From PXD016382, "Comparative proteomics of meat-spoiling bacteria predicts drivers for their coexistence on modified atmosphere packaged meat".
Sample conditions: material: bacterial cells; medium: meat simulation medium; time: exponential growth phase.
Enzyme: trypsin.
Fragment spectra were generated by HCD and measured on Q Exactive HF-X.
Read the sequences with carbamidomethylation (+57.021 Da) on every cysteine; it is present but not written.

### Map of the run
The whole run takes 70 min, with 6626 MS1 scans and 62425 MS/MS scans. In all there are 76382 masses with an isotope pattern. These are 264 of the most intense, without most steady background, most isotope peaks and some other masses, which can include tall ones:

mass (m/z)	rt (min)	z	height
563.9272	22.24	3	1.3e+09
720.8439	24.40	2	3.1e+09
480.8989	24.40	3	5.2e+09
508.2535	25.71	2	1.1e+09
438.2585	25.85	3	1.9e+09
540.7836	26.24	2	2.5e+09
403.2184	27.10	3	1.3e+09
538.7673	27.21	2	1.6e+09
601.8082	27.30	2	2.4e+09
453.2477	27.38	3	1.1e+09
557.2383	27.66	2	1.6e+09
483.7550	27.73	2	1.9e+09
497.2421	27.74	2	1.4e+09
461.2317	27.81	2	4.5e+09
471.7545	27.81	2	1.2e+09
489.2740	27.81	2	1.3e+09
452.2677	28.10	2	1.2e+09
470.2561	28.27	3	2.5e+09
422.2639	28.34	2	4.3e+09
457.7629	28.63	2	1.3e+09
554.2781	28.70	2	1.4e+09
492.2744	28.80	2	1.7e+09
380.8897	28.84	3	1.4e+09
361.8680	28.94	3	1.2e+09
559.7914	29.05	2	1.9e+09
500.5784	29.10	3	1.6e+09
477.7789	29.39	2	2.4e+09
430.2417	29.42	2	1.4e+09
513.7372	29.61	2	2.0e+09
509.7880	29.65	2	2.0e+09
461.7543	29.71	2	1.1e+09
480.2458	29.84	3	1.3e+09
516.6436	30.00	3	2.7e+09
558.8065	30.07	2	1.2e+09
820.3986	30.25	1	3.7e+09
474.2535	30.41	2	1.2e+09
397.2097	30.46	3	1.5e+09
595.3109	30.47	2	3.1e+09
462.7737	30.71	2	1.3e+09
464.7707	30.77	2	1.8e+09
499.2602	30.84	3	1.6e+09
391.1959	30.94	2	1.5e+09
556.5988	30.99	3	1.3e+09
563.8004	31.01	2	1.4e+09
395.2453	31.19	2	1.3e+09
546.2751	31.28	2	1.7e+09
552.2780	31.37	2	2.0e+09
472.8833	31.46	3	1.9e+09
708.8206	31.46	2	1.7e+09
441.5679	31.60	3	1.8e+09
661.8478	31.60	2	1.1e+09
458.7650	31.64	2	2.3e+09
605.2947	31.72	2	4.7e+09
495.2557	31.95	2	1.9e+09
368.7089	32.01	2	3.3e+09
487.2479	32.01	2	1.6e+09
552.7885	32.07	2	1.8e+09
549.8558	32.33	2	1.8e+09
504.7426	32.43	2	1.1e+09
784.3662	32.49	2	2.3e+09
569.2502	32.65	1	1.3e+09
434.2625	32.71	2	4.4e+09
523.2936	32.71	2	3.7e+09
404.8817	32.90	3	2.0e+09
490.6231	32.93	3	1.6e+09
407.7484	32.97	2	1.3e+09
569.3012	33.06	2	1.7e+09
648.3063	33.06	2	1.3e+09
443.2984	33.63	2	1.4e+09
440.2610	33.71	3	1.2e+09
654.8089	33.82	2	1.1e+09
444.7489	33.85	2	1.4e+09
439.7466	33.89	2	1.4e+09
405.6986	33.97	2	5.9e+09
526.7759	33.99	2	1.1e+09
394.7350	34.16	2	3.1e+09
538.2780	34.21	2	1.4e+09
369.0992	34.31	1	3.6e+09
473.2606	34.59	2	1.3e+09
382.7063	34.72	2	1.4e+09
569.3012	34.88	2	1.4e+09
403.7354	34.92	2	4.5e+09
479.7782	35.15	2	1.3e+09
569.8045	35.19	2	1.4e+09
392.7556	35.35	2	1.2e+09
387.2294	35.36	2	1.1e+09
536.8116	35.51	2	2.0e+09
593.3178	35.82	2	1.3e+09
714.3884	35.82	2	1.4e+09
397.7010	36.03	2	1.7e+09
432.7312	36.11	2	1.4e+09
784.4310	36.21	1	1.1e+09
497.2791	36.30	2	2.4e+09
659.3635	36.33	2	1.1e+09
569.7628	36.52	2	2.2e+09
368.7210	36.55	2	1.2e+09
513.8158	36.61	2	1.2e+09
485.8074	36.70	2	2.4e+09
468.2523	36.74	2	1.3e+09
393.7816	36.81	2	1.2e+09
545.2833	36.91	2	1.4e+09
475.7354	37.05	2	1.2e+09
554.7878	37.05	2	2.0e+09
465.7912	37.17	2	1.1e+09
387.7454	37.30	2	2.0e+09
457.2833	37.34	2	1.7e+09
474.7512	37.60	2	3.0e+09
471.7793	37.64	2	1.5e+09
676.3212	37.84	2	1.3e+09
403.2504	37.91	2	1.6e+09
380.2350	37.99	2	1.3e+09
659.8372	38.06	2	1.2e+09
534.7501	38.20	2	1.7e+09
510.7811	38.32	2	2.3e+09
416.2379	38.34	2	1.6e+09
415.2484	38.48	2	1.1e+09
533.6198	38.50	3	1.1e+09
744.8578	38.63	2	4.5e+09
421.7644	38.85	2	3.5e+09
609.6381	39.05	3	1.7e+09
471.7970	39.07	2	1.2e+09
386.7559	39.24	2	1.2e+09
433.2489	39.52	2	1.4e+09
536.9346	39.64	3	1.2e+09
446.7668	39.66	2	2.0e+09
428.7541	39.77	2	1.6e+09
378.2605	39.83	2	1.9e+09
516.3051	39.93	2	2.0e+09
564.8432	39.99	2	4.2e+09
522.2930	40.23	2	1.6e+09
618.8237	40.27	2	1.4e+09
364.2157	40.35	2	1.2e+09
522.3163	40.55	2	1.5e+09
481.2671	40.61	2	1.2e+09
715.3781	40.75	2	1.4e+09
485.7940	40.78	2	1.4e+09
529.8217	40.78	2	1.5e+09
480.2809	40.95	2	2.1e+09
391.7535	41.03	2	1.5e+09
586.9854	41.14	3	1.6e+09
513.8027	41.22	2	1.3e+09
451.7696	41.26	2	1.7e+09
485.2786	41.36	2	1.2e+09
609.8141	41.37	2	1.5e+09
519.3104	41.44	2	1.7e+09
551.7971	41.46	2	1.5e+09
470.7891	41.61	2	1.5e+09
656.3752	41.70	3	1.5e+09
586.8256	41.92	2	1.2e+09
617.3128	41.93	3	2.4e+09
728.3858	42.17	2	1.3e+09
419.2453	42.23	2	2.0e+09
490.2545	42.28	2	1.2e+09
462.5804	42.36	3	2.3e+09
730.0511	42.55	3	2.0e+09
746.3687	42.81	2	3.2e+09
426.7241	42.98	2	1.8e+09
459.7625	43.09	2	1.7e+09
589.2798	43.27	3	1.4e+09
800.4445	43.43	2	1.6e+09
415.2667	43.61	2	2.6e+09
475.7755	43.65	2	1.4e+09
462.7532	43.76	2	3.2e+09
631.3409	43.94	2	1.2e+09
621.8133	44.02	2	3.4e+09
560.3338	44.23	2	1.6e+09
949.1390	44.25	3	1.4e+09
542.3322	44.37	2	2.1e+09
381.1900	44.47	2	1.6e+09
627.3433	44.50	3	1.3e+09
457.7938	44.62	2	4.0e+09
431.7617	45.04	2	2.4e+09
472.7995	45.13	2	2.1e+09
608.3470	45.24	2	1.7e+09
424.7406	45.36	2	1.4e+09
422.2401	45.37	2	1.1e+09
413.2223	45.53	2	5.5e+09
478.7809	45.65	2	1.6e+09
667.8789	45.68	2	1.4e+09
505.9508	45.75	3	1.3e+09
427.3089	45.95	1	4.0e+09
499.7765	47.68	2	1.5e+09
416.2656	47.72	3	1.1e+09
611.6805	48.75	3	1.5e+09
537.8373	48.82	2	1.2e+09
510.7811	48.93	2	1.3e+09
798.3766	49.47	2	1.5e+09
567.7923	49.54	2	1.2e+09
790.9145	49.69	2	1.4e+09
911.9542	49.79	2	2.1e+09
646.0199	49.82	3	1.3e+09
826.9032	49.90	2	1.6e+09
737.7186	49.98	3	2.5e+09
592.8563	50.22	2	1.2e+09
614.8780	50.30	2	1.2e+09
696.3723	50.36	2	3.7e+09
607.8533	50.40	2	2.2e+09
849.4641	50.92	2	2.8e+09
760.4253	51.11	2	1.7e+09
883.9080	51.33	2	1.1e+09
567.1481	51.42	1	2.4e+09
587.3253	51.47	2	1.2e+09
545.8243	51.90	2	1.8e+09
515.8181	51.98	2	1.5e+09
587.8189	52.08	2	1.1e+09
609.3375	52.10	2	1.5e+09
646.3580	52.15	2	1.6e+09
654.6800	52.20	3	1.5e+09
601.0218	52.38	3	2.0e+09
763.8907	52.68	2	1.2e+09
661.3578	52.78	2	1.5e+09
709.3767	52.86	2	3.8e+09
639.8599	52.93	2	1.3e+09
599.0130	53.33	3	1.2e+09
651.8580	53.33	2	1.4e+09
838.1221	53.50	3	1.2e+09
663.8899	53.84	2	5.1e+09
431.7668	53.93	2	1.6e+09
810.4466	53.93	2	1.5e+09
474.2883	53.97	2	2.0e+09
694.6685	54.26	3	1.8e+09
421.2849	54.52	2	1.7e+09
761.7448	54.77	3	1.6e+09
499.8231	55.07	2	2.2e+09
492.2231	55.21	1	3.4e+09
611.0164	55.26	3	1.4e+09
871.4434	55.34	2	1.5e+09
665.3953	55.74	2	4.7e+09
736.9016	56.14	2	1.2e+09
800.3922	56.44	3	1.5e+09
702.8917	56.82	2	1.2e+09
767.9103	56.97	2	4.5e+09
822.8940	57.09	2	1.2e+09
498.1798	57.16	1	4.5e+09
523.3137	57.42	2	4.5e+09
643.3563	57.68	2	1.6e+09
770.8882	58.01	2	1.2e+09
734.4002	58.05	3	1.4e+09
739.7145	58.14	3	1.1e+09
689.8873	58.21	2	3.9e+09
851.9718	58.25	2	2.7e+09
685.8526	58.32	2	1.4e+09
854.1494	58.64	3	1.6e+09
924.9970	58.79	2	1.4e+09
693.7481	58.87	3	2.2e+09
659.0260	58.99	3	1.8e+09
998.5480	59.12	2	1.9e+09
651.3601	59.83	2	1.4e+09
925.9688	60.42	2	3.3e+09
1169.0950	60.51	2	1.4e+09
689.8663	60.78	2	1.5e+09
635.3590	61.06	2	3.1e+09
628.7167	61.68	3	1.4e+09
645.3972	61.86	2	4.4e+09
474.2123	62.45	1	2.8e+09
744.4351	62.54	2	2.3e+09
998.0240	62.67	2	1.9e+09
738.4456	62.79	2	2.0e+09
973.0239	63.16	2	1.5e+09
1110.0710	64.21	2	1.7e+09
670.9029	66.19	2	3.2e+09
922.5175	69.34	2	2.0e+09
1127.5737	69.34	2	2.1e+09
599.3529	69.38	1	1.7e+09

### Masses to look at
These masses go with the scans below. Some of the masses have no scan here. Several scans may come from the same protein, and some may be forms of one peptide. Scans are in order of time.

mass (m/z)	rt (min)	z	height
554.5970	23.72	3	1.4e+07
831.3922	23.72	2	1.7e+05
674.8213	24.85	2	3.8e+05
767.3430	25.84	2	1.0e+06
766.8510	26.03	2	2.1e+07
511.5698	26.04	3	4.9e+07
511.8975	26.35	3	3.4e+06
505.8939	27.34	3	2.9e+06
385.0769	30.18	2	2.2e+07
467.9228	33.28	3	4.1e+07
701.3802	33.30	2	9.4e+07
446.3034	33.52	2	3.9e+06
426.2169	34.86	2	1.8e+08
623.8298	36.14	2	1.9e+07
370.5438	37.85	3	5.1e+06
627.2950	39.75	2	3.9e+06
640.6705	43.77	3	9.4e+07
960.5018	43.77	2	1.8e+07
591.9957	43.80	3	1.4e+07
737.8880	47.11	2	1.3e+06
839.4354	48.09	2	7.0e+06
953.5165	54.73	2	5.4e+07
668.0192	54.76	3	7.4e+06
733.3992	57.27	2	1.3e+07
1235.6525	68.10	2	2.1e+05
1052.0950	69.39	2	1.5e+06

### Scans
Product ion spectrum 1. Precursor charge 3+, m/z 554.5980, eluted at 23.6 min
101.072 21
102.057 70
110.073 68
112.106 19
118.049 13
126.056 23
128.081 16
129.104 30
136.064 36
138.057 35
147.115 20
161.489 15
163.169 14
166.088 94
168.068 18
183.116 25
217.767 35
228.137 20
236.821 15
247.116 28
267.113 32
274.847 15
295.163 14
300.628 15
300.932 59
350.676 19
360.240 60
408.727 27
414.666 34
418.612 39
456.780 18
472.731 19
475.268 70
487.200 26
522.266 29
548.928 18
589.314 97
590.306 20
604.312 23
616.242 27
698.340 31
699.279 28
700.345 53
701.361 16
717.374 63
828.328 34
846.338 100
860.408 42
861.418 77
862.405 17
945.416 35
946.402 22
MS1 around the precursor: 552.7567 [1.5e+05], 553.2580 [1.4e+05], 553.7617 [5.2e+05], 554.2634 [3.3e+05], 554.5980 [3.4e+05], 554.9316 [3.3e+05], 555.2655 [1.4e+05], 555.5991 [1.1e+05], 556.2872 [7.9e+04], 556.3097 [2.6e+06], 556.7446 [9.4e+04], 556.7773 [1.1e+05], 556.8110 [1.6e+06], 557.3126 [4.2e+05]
Candidate sequences:
1. HEGYETEVQNN[Deamidated]GRK	99%
Protein: Response regulator transcription factor (RAK27_06570, A0AAW9K3N5)
Annotated peaks: 101.07 Imm-Q; 102.06 Imm-E; 110.07 Imm-H; 129.10 y1-H2O; 147.12 y1; 228.14 int(VQ); 267.11 b2; 295.16 y5(2+); 350.68 y6-NH3(2+); 360.24 y3; 408.73 y7(2+); 414.67 b7-H2O(2+); 475.27 y4; 487.20 b4; 589.31 y5; 616.24 b5; 698.34 y12(2+); 699.28 b6-H2O; 700.35 y6-NH3; 717.37 y6; 828.33 b7-H2O; 846.34 b7; 945.42 b8

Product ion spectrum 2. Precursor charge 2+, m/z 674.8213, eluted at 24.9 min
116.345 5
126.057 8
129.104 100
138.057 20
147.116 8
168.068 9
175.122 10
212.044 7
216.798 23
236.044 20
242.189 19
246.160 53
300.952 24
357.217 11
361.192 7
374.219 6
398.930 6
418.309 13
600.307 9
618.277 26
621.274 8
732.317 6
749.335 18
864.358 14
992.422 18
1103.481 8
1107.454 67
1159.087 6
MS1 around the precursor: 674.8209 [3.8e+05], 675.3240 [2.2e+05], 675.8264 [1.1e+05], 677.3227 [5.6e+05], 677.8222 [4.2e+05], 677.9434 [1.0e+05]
Candidate sequences:
1. LKDQDQMEDAR	99%
Protein: NYN domain-containing protein (RAK27_12700, A0AAW9JRW9)
Annotated peaks: 175.12 y1; 242.19 b2; 246.16 y2; 357.22 b3; 361.19 y3; 600.31 b5; 618.28 y10(2+); 621.27 y5; 749.34 y6; 864.36 y7; 992.42 y8; 1103.48 b9; 1107.45 y9

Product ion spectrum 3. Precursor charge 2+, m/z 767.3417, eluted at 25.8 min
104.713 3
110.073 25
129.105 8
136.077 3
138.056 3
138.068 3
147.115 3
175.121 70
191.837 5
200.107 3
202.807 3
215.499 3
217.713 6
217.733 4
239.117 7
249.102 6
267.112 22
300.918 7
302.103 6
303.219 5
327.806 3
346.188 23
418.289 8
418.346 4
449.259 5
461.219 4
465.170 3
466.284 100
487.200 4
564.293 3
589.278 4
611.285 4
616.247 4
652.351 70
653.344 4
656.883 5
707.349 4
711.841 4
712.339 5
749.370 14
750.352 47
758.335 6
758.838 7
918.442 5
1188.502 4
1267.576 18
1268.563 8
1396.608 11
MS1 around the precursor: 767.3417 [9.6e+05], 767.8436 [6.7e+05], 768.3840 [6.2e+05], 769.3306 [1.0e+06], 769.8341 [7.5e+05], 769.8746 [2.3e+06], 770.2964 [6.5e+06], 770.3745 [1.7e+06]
Relative to scan 1, the neutral mass is about 128.10 Da lighter. The peaks in common include scan 1's b2, b4 and b5. Shifted by that mass: scan 1's y5 to 461.22 (y4 here), y6 to 589.28 (y5 here).
Candidate sequences:
1. HEGYETEVQN[Deamidated]NGR	99%
Protein: Response regulator transcription factor (RAK27_06570, A0AAW9K3N5)
Annotated peaks: 110.07 Imm-H; 136.08 Imm-Y; 175.12 y1; 239.12 a2; 249.10 b2-H2O; 267.11 b2; 346.19 y3; 461.22 y4; 487.20 b4; 589.28 y5; 616.25 b5; 758.34 precursor-H2O(2+); 758.84 precursor-NH3(2+); 918.44 y8; 1188.50 b10; 1267.58 y11; 1396.61 y12

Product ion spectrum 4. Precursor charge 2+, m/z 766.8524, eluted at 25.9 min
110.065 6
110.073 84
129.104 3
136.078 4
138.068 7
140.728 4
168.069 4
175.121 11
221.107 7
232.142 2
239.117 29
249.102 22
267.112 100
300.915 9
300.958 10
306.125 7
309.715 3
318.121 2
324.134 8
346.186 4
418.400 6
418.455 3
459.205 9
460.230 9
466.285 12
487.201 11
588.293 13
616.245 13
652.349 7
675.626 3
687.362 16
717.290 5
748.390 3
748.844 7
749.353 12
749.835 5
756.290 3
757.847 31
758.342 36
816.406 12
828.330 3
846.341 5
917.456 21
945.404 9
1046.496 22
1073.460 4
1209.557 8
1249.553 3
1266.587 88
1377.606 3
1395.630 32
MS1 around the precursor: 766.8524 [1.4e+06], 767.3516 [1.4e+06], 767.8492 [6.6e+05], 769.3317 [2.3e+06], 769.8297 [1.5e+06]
Against scan 3, this peptide measures about 0.98 Da lighter. Recurring here: scan 3's b2, b4, b5, y1 and y3. Shifted by that mass: scan 3's y4 to 460.23, y5 to 588.29, y8 to 917.46, y11 to 1266.59, y12 to 1395.63.
Candidate sequences:
1. HEGYETEVQNNGR	99%
Protein: Response regulator transcription factor (RAK27_06570, A0AAW9K3N5)
Annotated peaks: 110.07 Imm-H; 136.08 Imm-Y; 175.12 y1; 232.14 y2; 239.12 a2; 249.10 b2-H2O; 267.11 b2; 306.13 b3-H2O; 324.13 b3; 346.19 y3; 459.21 a4; 460.23 y4; 487.20 b4; 588.29 y5; 616.25 b5; 687.36 y6; 717.29 b6; 757.85 precursor-H2O(2+); 758.34 precursor-NH3(2+); 816.41 y7; 828.33 b7-H2O; 846.34 b7; 917.46 y8; 945.40 b8; 1046.50 y9; 1073.46 b9; 1209.56 y10; 1249.55 y11-NH3; 1266.59 y11; 1377.61 y12-H2O; 1395.63 y12

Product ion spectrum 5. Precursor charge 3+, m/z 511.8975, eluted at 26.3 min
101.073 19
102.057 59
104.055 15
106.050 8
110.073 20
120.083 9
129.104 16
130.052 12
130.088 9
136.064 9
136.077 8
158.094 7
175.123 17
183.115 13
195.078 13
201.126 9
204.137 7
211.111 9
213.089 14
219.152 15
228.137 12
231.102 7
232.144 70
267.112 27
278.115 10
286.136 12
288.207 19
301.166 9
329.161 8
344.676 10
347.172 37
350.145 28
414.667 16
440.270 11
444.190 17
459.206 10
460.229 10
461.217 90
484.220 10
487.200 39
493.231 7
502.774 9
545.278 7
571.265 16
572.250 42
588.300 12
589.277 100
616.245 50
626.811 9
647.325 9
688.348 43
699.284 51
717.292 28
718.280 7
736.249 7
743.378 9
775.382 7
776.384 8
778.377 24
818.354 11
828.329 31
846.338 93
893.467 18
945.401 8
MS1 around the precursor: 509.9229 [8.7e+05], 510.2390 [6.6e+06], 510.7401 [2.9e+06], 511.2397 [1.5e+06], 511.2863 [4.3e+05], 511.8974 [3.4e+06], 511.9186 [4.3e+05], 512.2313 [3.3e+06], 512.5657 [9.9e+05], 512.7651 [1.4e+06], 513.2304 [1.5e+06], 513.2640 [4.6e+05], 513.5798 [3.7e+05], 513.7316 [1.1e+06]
Same neutral mass as scan 3, at another charge. A modification may sit on another residue here, which would move the fragments between the two sites. The peaks in common include that scan's b2, b4, b5, y1, y4 and y5.
Candidate sequences:
1. HEGYETEVQNN[Deamidated]GR	99%
Protein: Response regulator transcription factor (RAK27_06570, A0AAW9K3N5)
Annotated peaks: 101.07 Imm-Q; 102.06 Imm-E; 110.07 Imm-H; 136.08 Imm-Y; 158.09 y1-NH3; 175.12 y1; 213.09 int(ET-H2O); 228.14 int(VQ); 231.10 int(ET); 232.14 y2; 267.11 b2; 329.16 y3-H2O; 344.68 y6(2+); 347.17 y3; 350.15 b6-H2O(2+); 414.67 b7-H2O(2+); 444.19 y4-NH3; 459.21 a4; 461.22 y4; 487.20 b4; 572.25 y5-NH3; 589.28 y5; 616.25 b5; 688.35 y6; 699.28 b6-H2O; 717.29 b6; 828.33 b7-H2O; 846.34 b7; 945.40 b8

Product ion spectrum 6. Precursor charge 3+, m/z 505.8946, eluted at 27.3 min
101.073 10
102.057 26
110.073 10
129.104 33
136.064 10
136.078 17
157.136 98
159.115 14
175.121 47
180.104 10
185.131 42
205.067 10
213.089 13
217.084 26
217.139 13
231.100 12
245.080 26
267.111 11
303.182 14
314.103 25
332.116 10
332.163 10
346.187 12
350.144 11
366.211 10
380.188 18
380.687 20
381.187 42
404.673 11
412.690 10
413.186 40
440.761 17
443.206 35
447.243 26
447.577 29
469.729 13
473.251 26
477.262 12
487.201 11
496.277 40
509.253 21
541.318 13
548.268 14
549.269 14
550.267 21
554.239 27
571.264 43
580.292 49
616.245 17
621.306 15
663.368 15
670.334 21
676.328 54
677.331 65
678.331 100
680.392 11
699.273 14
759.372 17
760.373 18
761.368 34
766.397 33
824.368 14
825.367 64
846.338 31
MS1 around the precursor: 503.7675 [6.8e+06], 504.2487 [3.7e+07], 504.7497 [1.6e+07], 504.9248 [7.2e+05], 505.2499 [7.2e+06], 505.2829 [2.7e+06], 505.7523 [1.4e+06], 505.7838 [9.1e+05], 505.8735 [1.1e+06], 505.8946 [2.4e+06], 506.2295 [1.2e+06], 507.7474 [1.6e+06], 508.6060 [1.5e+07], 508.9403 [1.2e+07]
Relative to scan 4, this peptide measures about 17.03 Da lighter. Recurring here: that scan's b2, b4, b5, b7, y1 and y3. Moved by the same mass: scan 4's y4 to 443.21, y5 to 571.26, y6 to 670.33.
Candidate sequences:
1. HEGYETEVQN[Ammonia-loss]NGR	65%
2. HEGYETEVQNN[Ammonia-loss]GR	5%
The doubt is over which residue is modified.
Protein: Response regulator transcription factor (RAK27_06570, A0AAW9K3N5), if the peptide is right
Annotated peaks (top candidate): 101.07 Imm-Q; 102.06 Imm-E; 110.07 Imm-H; 136.08 Imm-Y; 175.12 y1; 267.11 b2; 346.19 y3; 350.14 b6-H2O(2+); 443.21 y4; 487.20 b4; 554.24 y5-NH3; 571.26 y5; 616.25 b5; 670.33 y6; 846.34 b7

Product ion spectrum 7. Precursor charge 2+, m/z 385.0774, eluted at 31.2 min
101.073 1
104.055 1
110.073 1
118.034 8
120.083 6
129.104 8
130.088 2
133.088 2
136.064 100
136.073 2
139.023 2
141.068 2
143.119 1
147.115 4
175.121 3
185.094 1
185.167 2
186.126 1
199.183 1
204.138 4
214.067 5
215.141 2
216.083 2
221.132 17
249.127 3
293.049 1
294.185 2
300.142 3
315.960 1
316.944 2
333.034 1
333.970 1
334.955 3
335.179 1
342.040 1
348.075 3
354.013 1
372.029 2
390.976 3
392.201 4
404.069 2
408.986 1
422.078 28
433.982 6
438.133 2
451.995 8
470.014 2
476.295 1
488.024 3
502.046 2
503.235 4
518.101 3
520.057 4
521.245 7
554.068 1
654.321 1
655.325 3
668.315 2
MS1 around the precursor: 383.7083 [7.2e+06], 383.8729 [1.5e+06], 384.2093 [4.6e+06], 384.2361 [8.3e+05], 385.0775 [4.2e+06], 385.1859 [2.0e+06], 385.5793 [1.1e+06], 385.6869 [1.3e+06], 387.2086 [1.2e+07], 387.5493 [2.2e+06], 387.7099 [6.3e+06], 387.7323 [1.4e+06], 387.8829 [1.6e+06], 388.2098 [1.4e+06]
Candidate sequences: no peptide assigned

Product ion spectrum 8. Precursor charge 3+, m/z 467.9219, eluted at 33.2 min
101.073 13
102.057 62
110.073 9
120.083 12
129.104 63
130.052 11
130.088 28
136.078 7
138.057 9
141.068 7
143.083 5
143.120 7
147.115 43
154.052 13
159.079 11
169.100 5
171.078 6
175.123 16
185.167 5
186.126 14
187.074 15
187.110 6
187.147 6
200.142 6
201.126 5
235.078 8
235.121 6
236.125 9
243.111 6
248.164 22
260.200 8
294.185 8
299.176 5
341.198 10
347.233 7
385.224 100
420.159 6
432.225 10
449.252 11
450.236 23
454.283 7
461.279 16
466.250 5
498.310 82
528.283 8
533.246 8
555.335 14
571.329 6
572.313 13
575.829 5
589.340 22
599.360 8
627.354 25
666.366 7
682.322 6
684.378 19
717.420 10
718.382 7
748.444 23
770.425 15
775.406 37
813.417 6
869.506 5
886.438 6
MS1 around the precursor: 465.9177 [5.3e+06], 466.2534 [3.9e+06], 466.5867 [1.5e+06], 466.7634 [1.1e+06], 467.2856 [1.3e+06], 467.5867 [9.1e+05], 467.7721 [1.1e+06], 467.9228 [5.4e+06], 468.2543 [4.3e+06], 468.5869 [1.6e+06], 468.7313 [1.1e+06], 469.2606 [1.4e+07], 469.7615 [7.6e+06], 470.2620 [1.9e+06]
Candidate sequences:
1. RIDIEGEQNVTK	99%
Protein: Response regulator transcription factor (RAK27_06570, A0AAW9K3N5)
Annotated peaks: 101.07 Imm-Q; 102.06 Imm-E; 129.10 y1-H2O; 130.09 y1-NH3; 147.12 y1; 159.08 int(EG-CO); 187.07 int(EG); 201.13 int(VT); 243.11 int(QN); 248.16 y2; 347.23 y3; 385.22 b3; 461.28 y4; 498.31 b4; 571.33 y5-H2O; 572.31 y5-NH3; 589.34 y5; 599.36 a5; 627.35 b5; 666.37 b6-H2O; 684.38 b6; 718.38 y6; 775.41 y7; 813.42 b7; 886.44 y8-H2O
Likely also present: SM[Oxidation]QGIVSQTIGHK, 3+, precursor 467.92. Ions: 235.08 b2; 341.20 y3; 420.16 b4; 454.28 y4; 533.25 b5; 555.34 y5; 770.43 y7

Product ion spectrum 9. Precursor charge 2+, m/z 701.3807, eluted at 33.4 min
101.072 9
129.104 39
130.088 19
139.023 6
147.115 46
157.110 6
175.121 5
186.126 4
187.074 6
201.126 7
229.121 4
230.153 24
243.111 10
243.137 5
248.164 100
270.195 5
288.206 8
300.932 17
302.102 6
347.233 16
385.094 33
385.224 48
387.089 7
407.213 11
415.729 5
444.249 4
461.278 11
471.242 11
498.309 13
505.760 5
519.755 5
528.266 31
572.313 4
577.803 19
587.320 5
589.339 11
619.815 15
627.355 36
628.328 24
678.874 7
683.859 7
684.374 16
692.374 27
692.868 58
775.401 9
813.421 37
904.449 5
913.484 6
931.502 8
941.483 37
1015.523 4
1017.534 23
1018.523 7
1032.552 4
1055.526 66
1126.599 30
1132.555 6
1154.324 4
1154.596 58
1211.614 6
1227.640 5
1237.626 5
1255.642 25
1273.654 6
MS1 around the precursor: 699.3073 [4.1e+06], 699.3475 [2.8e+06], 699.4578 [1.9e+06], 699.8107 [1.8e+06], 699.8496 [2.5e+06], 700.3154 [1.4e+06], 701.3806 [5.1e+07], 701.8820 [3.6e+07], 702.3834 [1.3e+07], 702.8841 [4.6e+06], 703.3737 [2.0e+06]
The same neutral mass as scan 8, in a different charge state and at about the same time. Recurring here: scan 8's b6, b7, y1, y2, y3, y4, y5 and y7.
Candidate sequences:
1. RIDIEGEQNVTK	99%
Protein: Response regulator transcription factor (RAK27_06570, A0AAW9K3N5)
Annotated peaks: 101.07 Imm-Q; 129.10 y1-H2O; 130.09 y1-NH3; 147.12 y1; 187.07 int(EG); 201.13 int(VT); 229.12 int(ID); 230.15 y2-H2O; 243.11 int(QN); 243.14 int(IE); 248.16 y2; 270.20 b2; 347.23 y3; 385.22 b3; 407.21 b7(2+); 444.25 y4-NH3; 461.28 y4; 471.24 b8(2+); 498.31 b4; 519.76 b9-NH3(2+); 528.27 b9(2+); 572.31 y5-NH3; 577.80 b10(2+); 589.34 y5; 619.82 b11-NH3(2+); 627.36 b5; 628.33 b11(2+); 684.37 b6; 692.37 precursor-H2O(2+); 692.87 precursor-NH3(2+); 775.40 y7; 813.42 b7; 904.45 y8; 913.48 a8; 941.48 b8; 1017.53 y9; 1055.53 b9; 1126.60 a10; 1132.56 y10; 1154.60 b10; 1227.64 y11-H2O; 1237.63 b11-H2O; 1255.64 b11

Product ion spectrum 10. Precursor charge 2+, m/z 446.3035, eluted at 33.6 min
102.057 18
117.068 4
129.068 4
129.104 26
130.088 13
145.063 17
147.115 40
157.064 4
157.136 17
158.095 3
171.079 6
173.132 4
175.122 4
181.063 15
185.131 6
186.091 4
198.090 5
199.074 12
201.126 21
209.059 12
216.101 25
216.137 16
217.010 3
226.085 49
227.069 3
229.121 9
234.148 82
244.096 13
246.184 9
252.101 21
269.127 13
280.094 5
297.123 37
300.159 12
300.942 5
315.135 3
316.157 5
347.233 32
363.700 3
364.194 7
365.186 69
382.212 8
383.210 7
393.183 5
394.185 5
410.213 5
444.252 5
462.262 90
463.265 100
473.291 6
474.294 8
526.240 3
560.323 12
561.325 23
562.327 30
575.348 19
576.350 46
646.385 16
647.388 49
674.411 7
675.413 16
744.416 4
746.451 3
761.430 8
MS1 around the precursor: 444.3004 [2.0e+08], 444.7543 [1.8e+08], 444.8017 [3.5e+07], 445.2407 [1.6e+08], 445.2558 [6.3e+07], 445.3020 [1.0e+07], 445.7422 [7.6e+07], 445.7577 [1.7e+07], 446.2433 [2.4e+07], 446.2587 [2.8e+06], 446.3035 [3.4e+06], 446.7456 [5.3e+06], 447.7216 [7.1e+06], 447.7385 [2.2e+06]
Candidate sequences: no confident match

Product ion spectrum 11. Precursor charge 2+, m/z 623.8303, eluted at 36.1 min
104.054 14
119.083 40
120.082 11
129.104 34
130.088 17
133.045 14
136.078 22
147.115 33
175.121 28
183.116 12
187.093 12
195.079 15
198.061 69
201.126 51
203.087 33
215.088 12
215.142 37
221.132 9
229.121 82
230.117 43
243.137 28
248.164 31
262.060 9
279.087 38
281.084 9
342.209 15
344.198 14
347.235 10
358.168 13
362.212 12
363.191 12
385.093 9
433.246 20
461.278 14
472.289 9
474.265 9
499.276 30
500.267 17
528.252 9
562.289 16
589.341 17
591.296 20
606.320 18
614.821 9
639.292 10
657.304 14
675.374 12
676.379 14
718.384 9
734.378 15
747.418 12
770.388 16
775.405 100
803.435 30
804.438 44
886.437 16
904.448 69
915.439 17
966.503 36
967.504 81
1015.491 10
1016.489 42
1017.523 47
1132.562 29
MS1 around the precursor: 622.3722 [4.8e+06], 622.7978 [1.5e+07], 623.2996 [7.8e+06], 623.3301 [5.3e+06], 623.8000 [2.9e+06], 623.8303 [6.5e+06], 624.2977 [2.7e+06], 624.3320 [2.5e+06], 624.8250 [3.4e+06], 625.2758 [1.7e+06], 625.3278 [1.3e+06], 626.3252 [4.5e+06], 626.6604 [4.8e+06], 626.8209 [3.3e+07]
Candidate sequences:
1. IDIEGEQNVTK at M+1	99%
Protein: Response regulator transcription factor (RAK27_06570, A0AAW9K3N5)
Annotated peaks: 129.10 y1-H2O; 130.09 y1-NH3; 147.12 y1; 201.13 a2; 229.12 b2; 248.16 y2; 342.21 b3; 347.24 y3; 358.17 int(DIE); 461.28 y4; 500.27 y9-H2O(2+); 589.34 y5; 718.38 y6; 775.41 y7; 886.44 y8-H2O; 904.45 y8; 1132.56 y10

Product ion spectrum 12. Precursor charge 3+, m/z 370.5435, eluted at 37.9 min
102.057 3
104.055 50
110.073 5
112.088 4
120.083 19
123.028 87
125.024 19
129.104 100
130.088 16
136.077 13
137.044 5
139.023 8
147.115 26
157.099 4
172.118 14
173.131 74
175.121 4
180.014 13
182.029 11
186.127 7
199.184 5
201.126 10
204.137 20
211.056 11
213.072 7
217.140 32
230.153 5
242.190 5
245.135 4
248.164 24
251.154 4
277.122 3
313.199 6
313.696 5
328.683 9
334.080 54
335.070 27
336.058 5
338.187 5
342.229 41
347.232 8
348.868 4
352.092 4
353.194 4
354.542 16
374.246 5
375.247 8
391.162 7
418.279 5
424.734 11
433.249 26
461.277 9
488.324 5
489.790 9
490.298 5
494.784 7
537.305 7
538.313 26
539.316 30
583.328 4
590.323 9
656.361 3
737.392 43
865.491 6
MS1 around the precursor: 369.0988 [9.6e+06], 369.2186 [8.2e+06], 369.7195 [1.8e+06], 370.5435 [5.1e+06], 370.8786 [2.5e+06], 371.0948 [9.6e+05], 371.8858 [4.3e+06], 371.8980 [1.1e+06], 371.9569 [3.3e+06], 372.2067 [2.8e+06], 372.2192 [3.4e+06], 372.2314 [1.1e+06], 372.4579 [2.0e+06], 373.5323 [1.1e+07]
Candidate sequences:
1. MIKFENVTK	99%
Protein: ABC-type quaternary amine transporter (RAK27_00115, A0AAW9JN92)
Annotated peaks: 102.06 Imm-E; 104.06 Imm-M; 120.08 Imm-F; 129.10 y1-H2O; 130.09 y1-NH3; 147.12 y1; 217.14 a2; 230.15 y2-H2O; 245.14 b2; 248.16 y2; 347.23 y3; 424.73 y7-NH3(2+); 433.25 y7(2+); 461.28 y4; 489.79 y8(2+); 590.32 y5; 737.39 y6; 865.49 y7

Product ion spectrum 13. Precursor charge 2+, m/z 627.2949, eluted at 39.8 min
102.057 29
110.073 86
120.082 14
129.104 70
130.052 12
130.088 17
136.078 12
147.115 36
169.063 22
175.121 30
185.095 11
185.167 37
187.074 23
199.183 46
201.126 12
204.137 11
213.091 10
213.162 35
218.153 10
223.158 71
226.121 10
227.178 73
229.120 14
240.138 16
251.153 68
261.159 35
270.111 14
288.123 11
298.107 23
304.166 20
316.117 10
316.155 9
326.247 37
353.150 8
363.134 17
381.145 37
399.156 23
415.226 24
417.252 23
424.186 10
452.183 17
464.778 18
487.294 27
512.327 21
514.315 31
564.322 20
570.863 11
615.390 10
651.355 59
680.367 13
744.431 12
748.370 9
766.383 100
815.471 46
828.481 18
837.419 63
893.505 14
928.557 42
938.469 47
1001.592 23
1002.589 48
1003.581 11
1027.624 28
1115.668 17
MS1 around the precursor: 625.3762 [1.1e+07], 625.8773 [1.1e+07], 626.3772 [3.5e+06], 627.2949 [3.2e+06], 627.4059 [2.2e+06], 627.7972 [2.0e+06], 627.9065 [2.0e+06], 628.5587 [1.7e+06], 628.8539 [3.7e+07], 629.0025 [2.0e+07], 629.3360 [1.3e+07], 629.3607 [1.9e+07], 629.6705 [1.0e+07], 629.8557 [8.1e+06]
Candidate sequences:
1. EGETADSFIER	99%
Protein: NYN domain-containing protein (RAK27_12700, A0AAW9JRW9)
Annotated peaks: 102.06 a1; 120.08 Imm-F; 169.06 b2-H2O; 175.12 y1; 187.07 b2; 288.12 a3; 298.11 b3-H2O; 304.17 y2; 316.12 b3; 399.16 b4-H2O; 417.25 y3; 564.32 y4; 651.36 y5; 748.37 y6-H2O; 766.38 y6; 837.42 y7; 938.47 y8

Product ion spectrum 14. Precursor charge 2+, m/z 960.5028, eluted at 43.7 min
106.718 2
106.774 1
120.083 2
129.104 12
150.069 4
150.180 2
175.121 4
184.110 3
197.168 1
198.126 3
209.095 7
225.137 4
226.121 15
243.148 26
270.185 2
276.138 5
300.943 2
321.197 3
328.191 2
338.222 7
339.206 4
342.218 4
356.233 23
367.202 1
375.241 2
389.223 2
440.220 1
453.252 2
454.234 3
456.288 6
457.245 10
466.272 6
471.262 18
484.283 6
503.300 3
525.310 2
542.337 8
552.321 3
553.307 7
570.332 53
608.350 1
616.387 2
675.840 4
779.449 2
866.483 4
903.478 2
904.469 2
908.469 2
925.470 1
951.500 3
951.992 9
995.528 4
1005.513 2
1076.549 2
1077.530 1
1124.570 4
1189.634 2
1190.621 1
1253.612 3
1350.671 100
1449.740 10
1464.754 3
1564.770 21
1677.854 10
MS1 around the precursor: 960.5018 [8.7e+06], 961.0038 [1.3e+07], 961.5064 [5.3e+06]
Candidate sequences:
1. NKIDVPEEESYIQTVR	99%
Protein: Response regulator transcription factor (RAK27_06570, A0AAW9K3N5)
Annotated peaks: 175.12 y1; 225.14 b2-H2O; 226.12 b2-NH3; 243.15 b2; 328.19 int(IDV); 338.22 b3-H2O; 339.21 b3-NH3; 356.23 b3; 375.24 y3; 453.25 b4-H2O; 454.23 b4-NH3; 456.29 int(KIDV); 471.26 b4; 503.30 y4; 542.34 a5; 552.32 b5-H2O; 553.31 b5-NH3; 570.33 b5; 616.39 y5; 675.84 y11(2+); 779.45 y6; 866.48 y7; 903.48 y15(2+); 925.47 b8; 951.50 precursor-H2O(2+); 951.99 precursor-NH3(2+); 995.53 y8; 1124.57 y9; 1253.61 y10; 1350.67 y11; 1449.74 y12; 1564.77 y13; 1677.85 y14

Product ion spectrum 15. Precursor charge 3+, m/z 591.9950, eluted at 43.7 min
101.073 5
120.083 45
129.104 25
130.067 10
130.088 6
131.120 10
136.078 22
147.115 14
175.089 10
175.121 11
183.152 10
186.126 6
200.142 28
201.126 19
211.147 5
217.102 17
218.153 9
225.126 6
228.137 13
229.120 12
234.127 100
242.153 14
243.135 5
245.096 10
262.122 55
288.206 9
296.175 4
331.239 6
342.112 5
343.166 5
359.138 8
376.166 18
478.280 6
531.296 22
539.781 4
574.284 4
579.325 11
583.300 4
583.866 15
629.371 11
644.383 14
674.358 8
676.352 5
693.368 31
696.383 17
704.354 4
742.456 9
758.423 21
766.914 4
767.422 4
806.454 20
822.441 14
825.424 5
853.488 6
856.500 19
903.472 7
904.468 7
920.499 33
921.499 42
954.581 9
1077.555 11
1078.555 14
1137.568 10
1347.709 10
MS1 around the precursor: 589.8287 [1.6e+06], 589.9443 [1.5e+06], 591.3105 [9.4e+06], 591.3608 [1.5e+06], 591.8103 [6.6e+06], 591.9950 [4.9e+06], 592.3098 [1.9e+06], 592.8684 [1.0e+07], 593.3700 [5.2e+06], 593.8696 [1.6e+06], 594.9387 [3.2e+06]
Candidate sequences:
1. IQGKPISEYNLNELR	99%
Protein: ABC-type quaternary amine transporter (RAK27_00115, A0AAW9JN92)
Annotated peaks: 101.07 Imm-Q; 136.08 Imm-Y; 175.12 y1; 225.13 b2-NH3; 242.15 b2; 288.21 y2; 531.30 y4; 644.38 y5; 674.36 y11(2+); 758.42 y6; 766.91 y13(2+); 767.42 y13(2+) M+1; 822.44 y14-NH3(2+); 853.49 b8; 903.47 y7-H2O; 904.47 y7-NH3; 921.50 y7; 1137.57 y9; 1347.71 y11
Likely also present: NFNINTM[Oxidation]LAK, 2+, precursor 591.31. Ions: 147.12 y1; 218.15 y2; 262.12 b2; 331.24 y3; 376.17 b3; 579.33 y5; 693.37 y6; 806.45 y7; 920.50 y8

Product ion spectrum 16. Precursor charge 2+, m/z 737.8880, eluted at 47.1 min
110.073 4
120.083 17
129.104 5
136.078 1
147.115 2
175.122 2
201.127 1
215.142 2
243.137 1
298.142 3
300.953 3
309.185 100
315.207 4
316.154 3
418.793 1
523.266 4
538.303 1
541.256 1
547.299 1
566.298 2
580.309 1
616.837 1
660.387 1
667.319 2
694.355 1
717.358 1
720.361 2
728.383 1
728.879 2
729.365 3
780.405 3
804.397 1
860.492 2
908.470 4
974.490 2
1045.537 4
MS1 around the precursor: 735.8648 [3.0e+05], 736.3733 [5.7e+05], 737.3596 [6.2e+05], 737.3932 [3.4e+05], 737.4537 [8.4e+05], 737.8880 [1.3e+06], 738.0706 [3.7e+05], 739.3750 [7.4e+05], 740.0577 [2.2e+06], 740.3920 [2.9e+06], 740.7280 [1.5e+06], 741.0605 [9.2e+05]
Candidate sequences:
1. DSLLHQLSNYQR at M+1	99%
Protein: NYN domain-containing protein (RAK27_12700, A0AAW9JRW9)
Annotated peaks: 110.07 Imm-H; 136.08 Imm-Y; 175.12 y1; 298.14 b3-H2O; 316.15 b3; 523.27 y8(2+); 538.30 a5; 566.30 b5; 667.32 y5; 694.36 b6; 728.38 precursor-H2O(2+); 728.88 precursor-NH3(2+); 780.41 y6; 908.47 y7; 1045.54 y8

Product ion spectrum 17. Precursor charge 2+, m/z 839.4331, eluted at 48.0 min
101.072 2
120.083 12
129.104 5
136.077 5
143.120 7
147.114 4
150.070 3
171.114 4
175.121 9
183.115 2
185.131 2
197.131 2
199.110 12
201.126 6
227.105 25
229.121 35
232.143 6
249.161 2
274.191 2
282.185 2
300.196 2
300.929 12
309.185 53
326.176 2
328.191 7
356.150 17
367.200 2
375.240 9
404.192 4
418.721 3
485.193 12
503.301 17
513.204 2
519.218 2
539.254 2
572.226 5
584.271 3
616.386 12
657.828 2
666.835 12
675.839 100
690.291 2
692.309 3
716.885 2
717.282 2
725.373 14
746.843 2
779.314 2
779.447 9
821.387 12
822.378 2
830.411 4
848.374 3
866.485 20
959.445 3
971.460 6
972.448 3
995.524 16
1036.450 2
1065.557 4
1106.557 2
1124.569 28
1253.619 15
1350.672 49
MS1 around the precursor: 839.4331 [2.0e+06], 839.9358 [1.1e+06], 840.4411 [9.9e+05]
Compared with scan 14, the neutral mass is about 242.14 Da lighter. The peaks in common include scan 14's y5, y6, y7, y8, y9, y10, y11 and y11(2+). Moved by the same mass: that scan's b4 to 229.12 (b2 here), b5 to 328.19 (b3 here).
Candidate sequences:
1. IDVPEEESYIQTVR	99%
Protein: Response regulator transcription factor (RAK27_06570, A0AAW9K3N5)
Annotated peaks: 101.07 Imm-Q; 136.08 Imm-Y; 175.12 y1; 197.13 int(VP); 199.11 int(PE-CO); 201.13 a2; 227.11 int(PE); 229.12 b2; 274.19 y2; 300.20 a3; 326.18 int(VPE); 328.19 b3; 356.15 int(PEE); 375.24 y3; 485.19 int(PEEE); 503.30 y4; 572.23 int(PEEES); 616.39 y5; 666.84 y11-H2O(2+); 675.84 y11(2+); 725.37 y12(2+); 779.45 y6; 866.49 y7; 995.52 y8; 1106.56 y9-H2O; 1124.57 y9; 1253.62 y10; 1350.67 y11

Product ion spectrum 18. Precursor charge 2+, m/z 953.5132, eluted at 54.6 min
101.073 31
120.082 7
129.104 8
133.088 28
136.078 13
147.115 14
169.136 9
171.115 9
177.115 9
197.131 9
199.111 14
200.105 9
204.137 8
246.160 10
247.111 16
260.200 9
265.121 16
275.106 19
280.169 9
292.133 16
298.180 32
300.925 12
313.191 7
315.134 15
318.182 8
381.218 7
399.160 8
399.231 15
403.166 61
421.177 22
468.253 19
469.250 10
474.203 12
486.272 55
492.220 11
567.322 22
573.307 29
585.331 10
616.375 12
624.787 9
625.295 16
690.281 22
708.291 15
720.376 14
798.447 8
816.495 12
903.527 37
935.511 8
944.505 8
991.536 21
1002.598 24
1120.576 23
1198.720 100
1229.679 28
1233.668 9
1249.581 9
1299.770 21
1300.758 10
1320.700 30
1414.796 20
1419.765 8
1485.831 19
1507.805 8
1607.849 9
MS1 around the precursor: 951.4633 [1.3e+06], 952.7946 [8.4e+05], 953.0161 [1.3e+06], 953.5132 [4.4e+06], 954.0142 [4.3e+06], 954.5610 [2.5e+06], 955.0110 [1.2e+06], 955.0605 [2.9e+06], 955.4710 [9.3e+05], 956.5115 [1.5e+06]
Candidate sequences:
1. EYQADTPVVSSLNLEIK	90%
Protein: ABC-type quaternary amine transporter (RAK27_00115, A0AAW9JN92)
Annotated peaks: 101.07 Imm-Q; 129.10 y1-H2O; 136.08 Imm-Y; 147.12 y1; 169.14 int(PV-CO); 197.13 int(PV); 200.11 int(QA); 260.20 y2; 265.12 a2; 275.11 b2-H2O; 292.13 int(YQ); 315.13 int(QAD); 403.17 b3-H2O; 421.18 b3; 474.20 b4-H2O; 492.22 b4; 616.38 y5; 690.28 b6-H2O; 708.29 b6; 798.45 y15-H2O(2+); 816.50 y7; 903.53 y8; 944.51 precursor-H2O(2+); 1002.60 y9; 1198.72 y11; 1299.77 y12; 1414.80 y13; 1485.83 y14
Likely also present: TPVTSVSIEGTLFSPANGK, 2+, precursor 953.02. Ions: 199.11 b2; 204.14 y2; 298.18 b3; 318.18 y3; 399.23 b4; 486.27 y5; 573.31 y6; 585.33 b6; 720.38 y7; 991.54 y10; 1120.58 y11; 1233.67 y12; 1320.70 y13; 1419.77 b14; 1607.85 y16

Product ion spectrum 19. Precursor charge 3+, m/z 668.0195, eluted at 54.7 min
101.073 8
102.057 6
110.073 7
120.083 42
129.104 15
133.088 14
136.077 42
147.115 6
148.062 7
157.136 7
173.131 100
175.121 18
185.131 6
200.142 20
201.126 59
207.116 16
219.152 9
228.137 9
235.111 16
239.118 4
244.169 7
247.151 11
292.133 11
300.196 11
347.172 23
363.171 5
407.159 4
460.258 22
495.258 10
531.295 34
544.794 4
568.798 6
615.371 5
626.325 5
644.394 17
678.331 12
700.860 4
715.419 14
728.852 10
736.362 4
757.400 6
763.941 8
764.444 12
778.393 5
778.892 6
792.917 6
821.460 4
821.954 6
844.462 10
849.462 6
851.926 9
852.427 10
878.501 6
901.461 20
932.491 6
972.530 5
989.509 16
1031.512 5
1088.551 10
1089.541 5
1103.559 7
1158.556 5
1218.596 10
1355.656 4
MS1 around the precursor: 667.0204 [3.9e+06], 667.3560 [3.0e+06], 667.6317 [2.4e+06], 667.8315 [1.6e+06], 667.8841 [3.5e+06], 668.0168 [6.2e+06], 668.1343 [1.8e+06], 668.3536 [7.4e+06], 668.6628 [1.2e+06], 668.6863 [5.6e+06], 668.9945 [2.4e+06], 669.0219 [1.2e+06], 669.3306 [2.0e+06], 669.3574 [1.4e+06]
Candidate sequences:
1. TVVFVTHDMQEALALGDR	99%
Protein: ABC-type quaternary amine transporter (RAK27_00115, A0AAW9JN92)
Annotated peaks: 101.07 Imm-Q; 102.06 Imm-E; 110.07 Imm-H; 120.08 Imm-F; 157.14 int(AL-CO); 173.13 a2; 175.12 y1; 185.13 int(AL); 201.13 b2; 239.12 int(TH); 300.20 b3; 347.17 y3; 460.26 y4; 531.30 y5; 678.33 y12(2+); 715.42 y7; 728.85 y13(2+); 778.39 y14(2+); 778.89 y14(2+) M+1; 844.46 y8; 851.93 y15(2+); 852.43 y15(2+) M+1; 901.46 y16(2+); 972.53 y9; 1103.56 y10; 1218.60 y11; 1355.66 y12

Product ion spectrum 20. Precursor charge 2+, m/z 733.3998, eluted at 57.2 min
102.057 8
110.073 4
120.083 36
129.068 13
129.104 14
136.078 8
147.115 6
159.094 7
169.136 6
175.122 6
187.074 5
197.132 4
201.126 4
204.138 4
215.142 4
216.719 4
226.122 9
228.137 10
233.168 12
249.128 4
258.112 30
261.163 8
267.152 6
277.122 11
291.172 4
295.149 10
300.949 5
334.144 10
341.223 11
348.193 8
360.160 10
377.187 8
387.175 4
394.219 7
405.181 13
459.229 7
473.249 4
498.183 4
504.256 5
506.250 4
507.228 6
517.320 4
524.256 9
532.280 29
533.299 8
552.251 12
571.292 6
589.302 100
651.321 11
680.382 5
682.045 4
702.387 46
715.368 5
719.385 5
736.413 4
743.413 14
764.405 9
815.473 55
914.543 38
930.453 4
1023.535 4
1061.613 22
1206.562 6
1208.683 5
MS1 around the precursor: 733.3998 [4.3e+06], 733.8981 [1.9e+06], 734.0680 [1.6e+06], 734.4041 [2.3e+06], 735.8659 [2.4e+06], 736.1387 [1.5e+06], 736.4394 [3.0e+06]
Candidate sequences:
1. AGEFFVLIGPSGSGK	99%
Protein: ABC-type quaternary amine transporter (RAK27_00115, A0AAW9JN92)
Annotated peaks: 102.06 Imm-E; 120.08 Imm-F; 129.07 b2; 129.10 y1-H2O; 147.12 y1; 187.07 int(GE); 204.14 y2; 249.13 int(EF-CO); 258.11 b3; 267.15 int(FF-CO); 277.12 int(EF); 291.17 y3; 295.15 int(FF); 334.14 int(GEF); 348.19 y4; 377.19 a4; 387.18 b4-H2O; 394.22 int(FFV); 405.18 b4; 524.26 a5; 532.28 y6; 552.25 b5; 571.29 y7-H2O; 589.30 y7; 651.32 b6; 702.39 y8; 736.41 a7; 764.41 b7; 815.47 y9; 914.54 y10; 1061.61 y11; 1208.68 y12

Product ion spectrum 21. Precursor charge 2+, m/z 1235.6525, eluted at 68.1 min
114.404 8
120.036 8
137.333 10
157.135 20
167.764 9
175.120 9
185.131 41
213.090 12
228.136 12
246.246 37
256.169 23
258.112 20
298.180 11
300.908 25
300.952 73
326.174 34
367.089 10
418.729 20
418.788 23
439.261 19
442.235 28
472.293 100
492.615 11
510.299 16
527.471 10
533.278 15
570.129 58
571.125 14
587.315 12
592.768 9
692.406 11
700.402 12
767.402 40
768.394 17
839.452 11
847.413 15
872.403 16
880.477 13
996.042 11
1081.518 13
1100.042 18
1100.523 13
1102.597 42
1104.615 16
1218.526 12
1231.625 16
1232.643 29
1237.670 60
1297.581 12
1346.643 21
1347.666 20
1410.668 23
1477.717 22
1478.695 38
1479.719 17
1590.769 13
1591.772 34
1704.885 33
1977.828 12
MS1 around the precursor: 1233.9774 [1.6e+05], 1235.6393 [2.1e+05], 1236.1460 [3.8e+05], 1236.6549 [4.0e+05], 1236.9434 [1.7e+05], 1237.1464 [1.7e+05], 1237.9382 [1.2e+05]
Candidate sequences:
1. ALAADPDIILMDEPFSALDPISR	99%
Protein: ABC-type quaternary amine transporter (RAK27_00115, A0AAW9JN92)
Annotated peaks: 157.14 a2; 175.12 y1; 185.13 b2; 256.17 b3; 258.11 int(AAD); 298.18 int(PIS); 326.17 int(PDI); 439.26 int(PDII); 442.24 b5; 472.29 y4; 587.32 y5; 700.40 y6; 767.40 b8; 880.48 b9; 1102.60 y10; 1231.63 y11; 1346.64 y12; 1477.72 y13; 1590.77 y14

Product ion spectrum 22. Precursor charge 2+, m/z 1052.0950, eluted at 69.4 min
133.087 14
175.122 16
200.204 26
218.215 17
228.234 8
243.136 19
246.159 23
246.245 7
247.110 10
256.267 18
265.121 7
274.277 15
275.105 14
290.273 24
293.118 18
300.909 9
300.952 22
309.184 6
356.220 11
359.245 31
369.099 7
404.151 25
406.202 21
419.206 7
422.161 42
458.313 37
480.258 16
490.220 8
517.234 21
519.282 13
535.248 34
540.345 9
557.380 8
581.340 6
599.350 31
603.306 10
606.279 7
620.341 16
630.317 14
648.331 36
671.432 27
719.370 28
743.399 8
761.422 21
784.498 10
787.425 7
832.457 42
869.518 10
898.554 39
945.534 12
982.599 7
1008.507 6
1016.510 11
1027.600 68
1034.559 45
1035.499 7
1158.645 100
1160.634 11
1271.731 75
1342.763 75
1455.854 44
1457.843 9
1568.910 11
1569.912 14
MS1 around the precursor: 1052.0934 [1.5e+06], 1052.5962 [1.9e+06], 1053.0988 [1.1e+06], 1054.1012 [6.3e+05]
Candidate sequences:
1. EYELLLALMENINVVLAR	99%
Protein: Response regulator transcription factor (RAK27_06570, A0AAW9K3N5)
Annotated peaks: 175.12 y1; 243.14 int(EL); 246.16 y2; 265.12 a2; 275.11 b2-H2O; 293.12 b2; 356.22 int(ELL); 359.25 y3; 404.15 b3-H2O; 406.20 int(YEL); 422.16 b3; 458.31 y4; 517.23 b4-H2O; 535.25 b4; 557.38 y5; 620.34 a5; 630.32 b5-H2O; 648.33 b5; 671.43 y6; 743.40 b6-H2O; 761.42 b6; 832.46 b7; 898.55 y8; 945.53 b8; 1027.60 y9; 1158.65 y10; 1271.73 y11; 1342.76 y12; 1455.85 y13

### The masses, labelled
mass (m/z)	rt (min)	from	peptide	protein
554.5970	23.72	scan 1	HEGYETEVQNN[Deamidated]GRK	Response regulator transcription factor (A0AAW9K3N5)
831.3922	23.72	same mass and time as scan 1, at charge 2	HEGYETEVQNN[Deamidated]GRK	Response regulator transcription factor (A0AAW9K3N5)
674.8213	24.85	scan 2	LKDQDQMEDAR	NYN domain-containing protein (A0AAW9JRW9)
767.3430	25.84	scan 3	HEGYETEVQN[Deamidated]NGR	Response regulator transcription factor (A0AAW9K3N5)
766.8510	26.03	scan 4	HEGYETEVQNNGR	Response regulator transcription factor (A0AAW9K3N5)
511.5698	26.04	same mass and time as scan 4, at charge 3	HEGYETEVQNNGR	Response regulator transcription factor (A0AAW9K3N5)
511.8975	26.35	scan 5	HEGYETEVQNN[Deamidated]GR	Response regulator transcription factor (A0AAW9K3N5)
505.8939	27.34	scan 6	HEGYETEVQN[Ammonia-loss]NGR (uncertain)	Response regulator transcription factor (A0AAW9K3N5), if the peptide is right
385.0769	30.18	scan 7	unassigned	-
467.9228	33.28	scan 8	RIDIEGEQNVTK	Response regulator transcription factor (A0AAW9K3N5)
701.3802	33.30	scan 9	RIDIEGEQNVTK	Response regulator transcription factor (A0AAW9K3N5)
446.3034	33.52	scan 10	unassigned	-
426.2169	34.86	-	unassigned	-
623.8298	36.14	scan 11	IDIEGEQNVTK at M+1	Response regulator transcription factor (A0AAW9K3N5)
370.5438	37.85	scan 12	MIKFENVTK	ABC-type quaternary amine transporter (A0AAW9JN92)
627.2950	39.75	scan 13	EGETADSFIER	NYN domain-containing protein (A0AAW9JRW9)
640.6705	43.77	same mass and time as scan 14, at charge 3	NKIDVPEEESYIQTVR	Response regulator transcription factor (A0AAW9K3N5)
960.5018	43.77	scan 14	NKIDVPEEESYIQTVR	Response regulator transcription factor (A0AAW9K3N5)
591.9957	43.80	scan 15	IQGKPISEYNLNELR	ABC-type quaternary amine transporter (A0AAW9JN92)
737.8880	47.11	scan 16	DSLLHQLSNYQR at M+1	NYN domain-containing protein (A0AAW9JRW9)
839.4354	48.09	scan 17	IDVPEEESYIQTVR	Response regulator transcription factor (A0AAW9K3N5)
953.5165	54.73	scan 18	EYQADTPVVSSLNLEIK	ABC-type quaternary amine transporter (A0AAW9JN92)
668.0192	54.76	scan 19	TVVFVTHDMQEALALGDR	ABC-type quaternary amine transporter (A0AAW9JN92)
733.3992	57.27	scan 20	AGEFFVLIGPSGSGK	ABC-type quaternary amine transporter (A0AAW9JN92)
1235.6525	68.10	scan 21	ALAADPDIILMDEPFSALDPISR	ABC-type quaternary amine transporter (A0AAW9JN92)
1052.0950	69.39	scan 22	EYELLLALMENINVVLAR	Response regulator transcription factor (A0AAW9K3N5)

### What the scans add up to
- Scans 1, 3, 4, 5, 8, 9, 11, 14, 17 and 22: 7 peptides of Response regulator transcription factor (RAK27_06570, A0AAW9K3N5). These scans cover residues 23-36, 118-129, 160-177 and 205-220 of its 228 residues. Scan 6 may belong here too.
- Scans 2, 13 and 16: 3 peptides of NYN domain-containing protein (RAK27_12700, A0AAW9JRW9). These scans cover residues 23-45 and 79-89 of its 180 residues.
- Scans 12, 15, 18, 19, 20 and 21: 6 peptides of ABC-type quaternary amine transporter (RAK27_00115, A0AAW9JN92). These scans cover residues 1-41, 61-75, 150-172 and 189-206 of its 328 residues.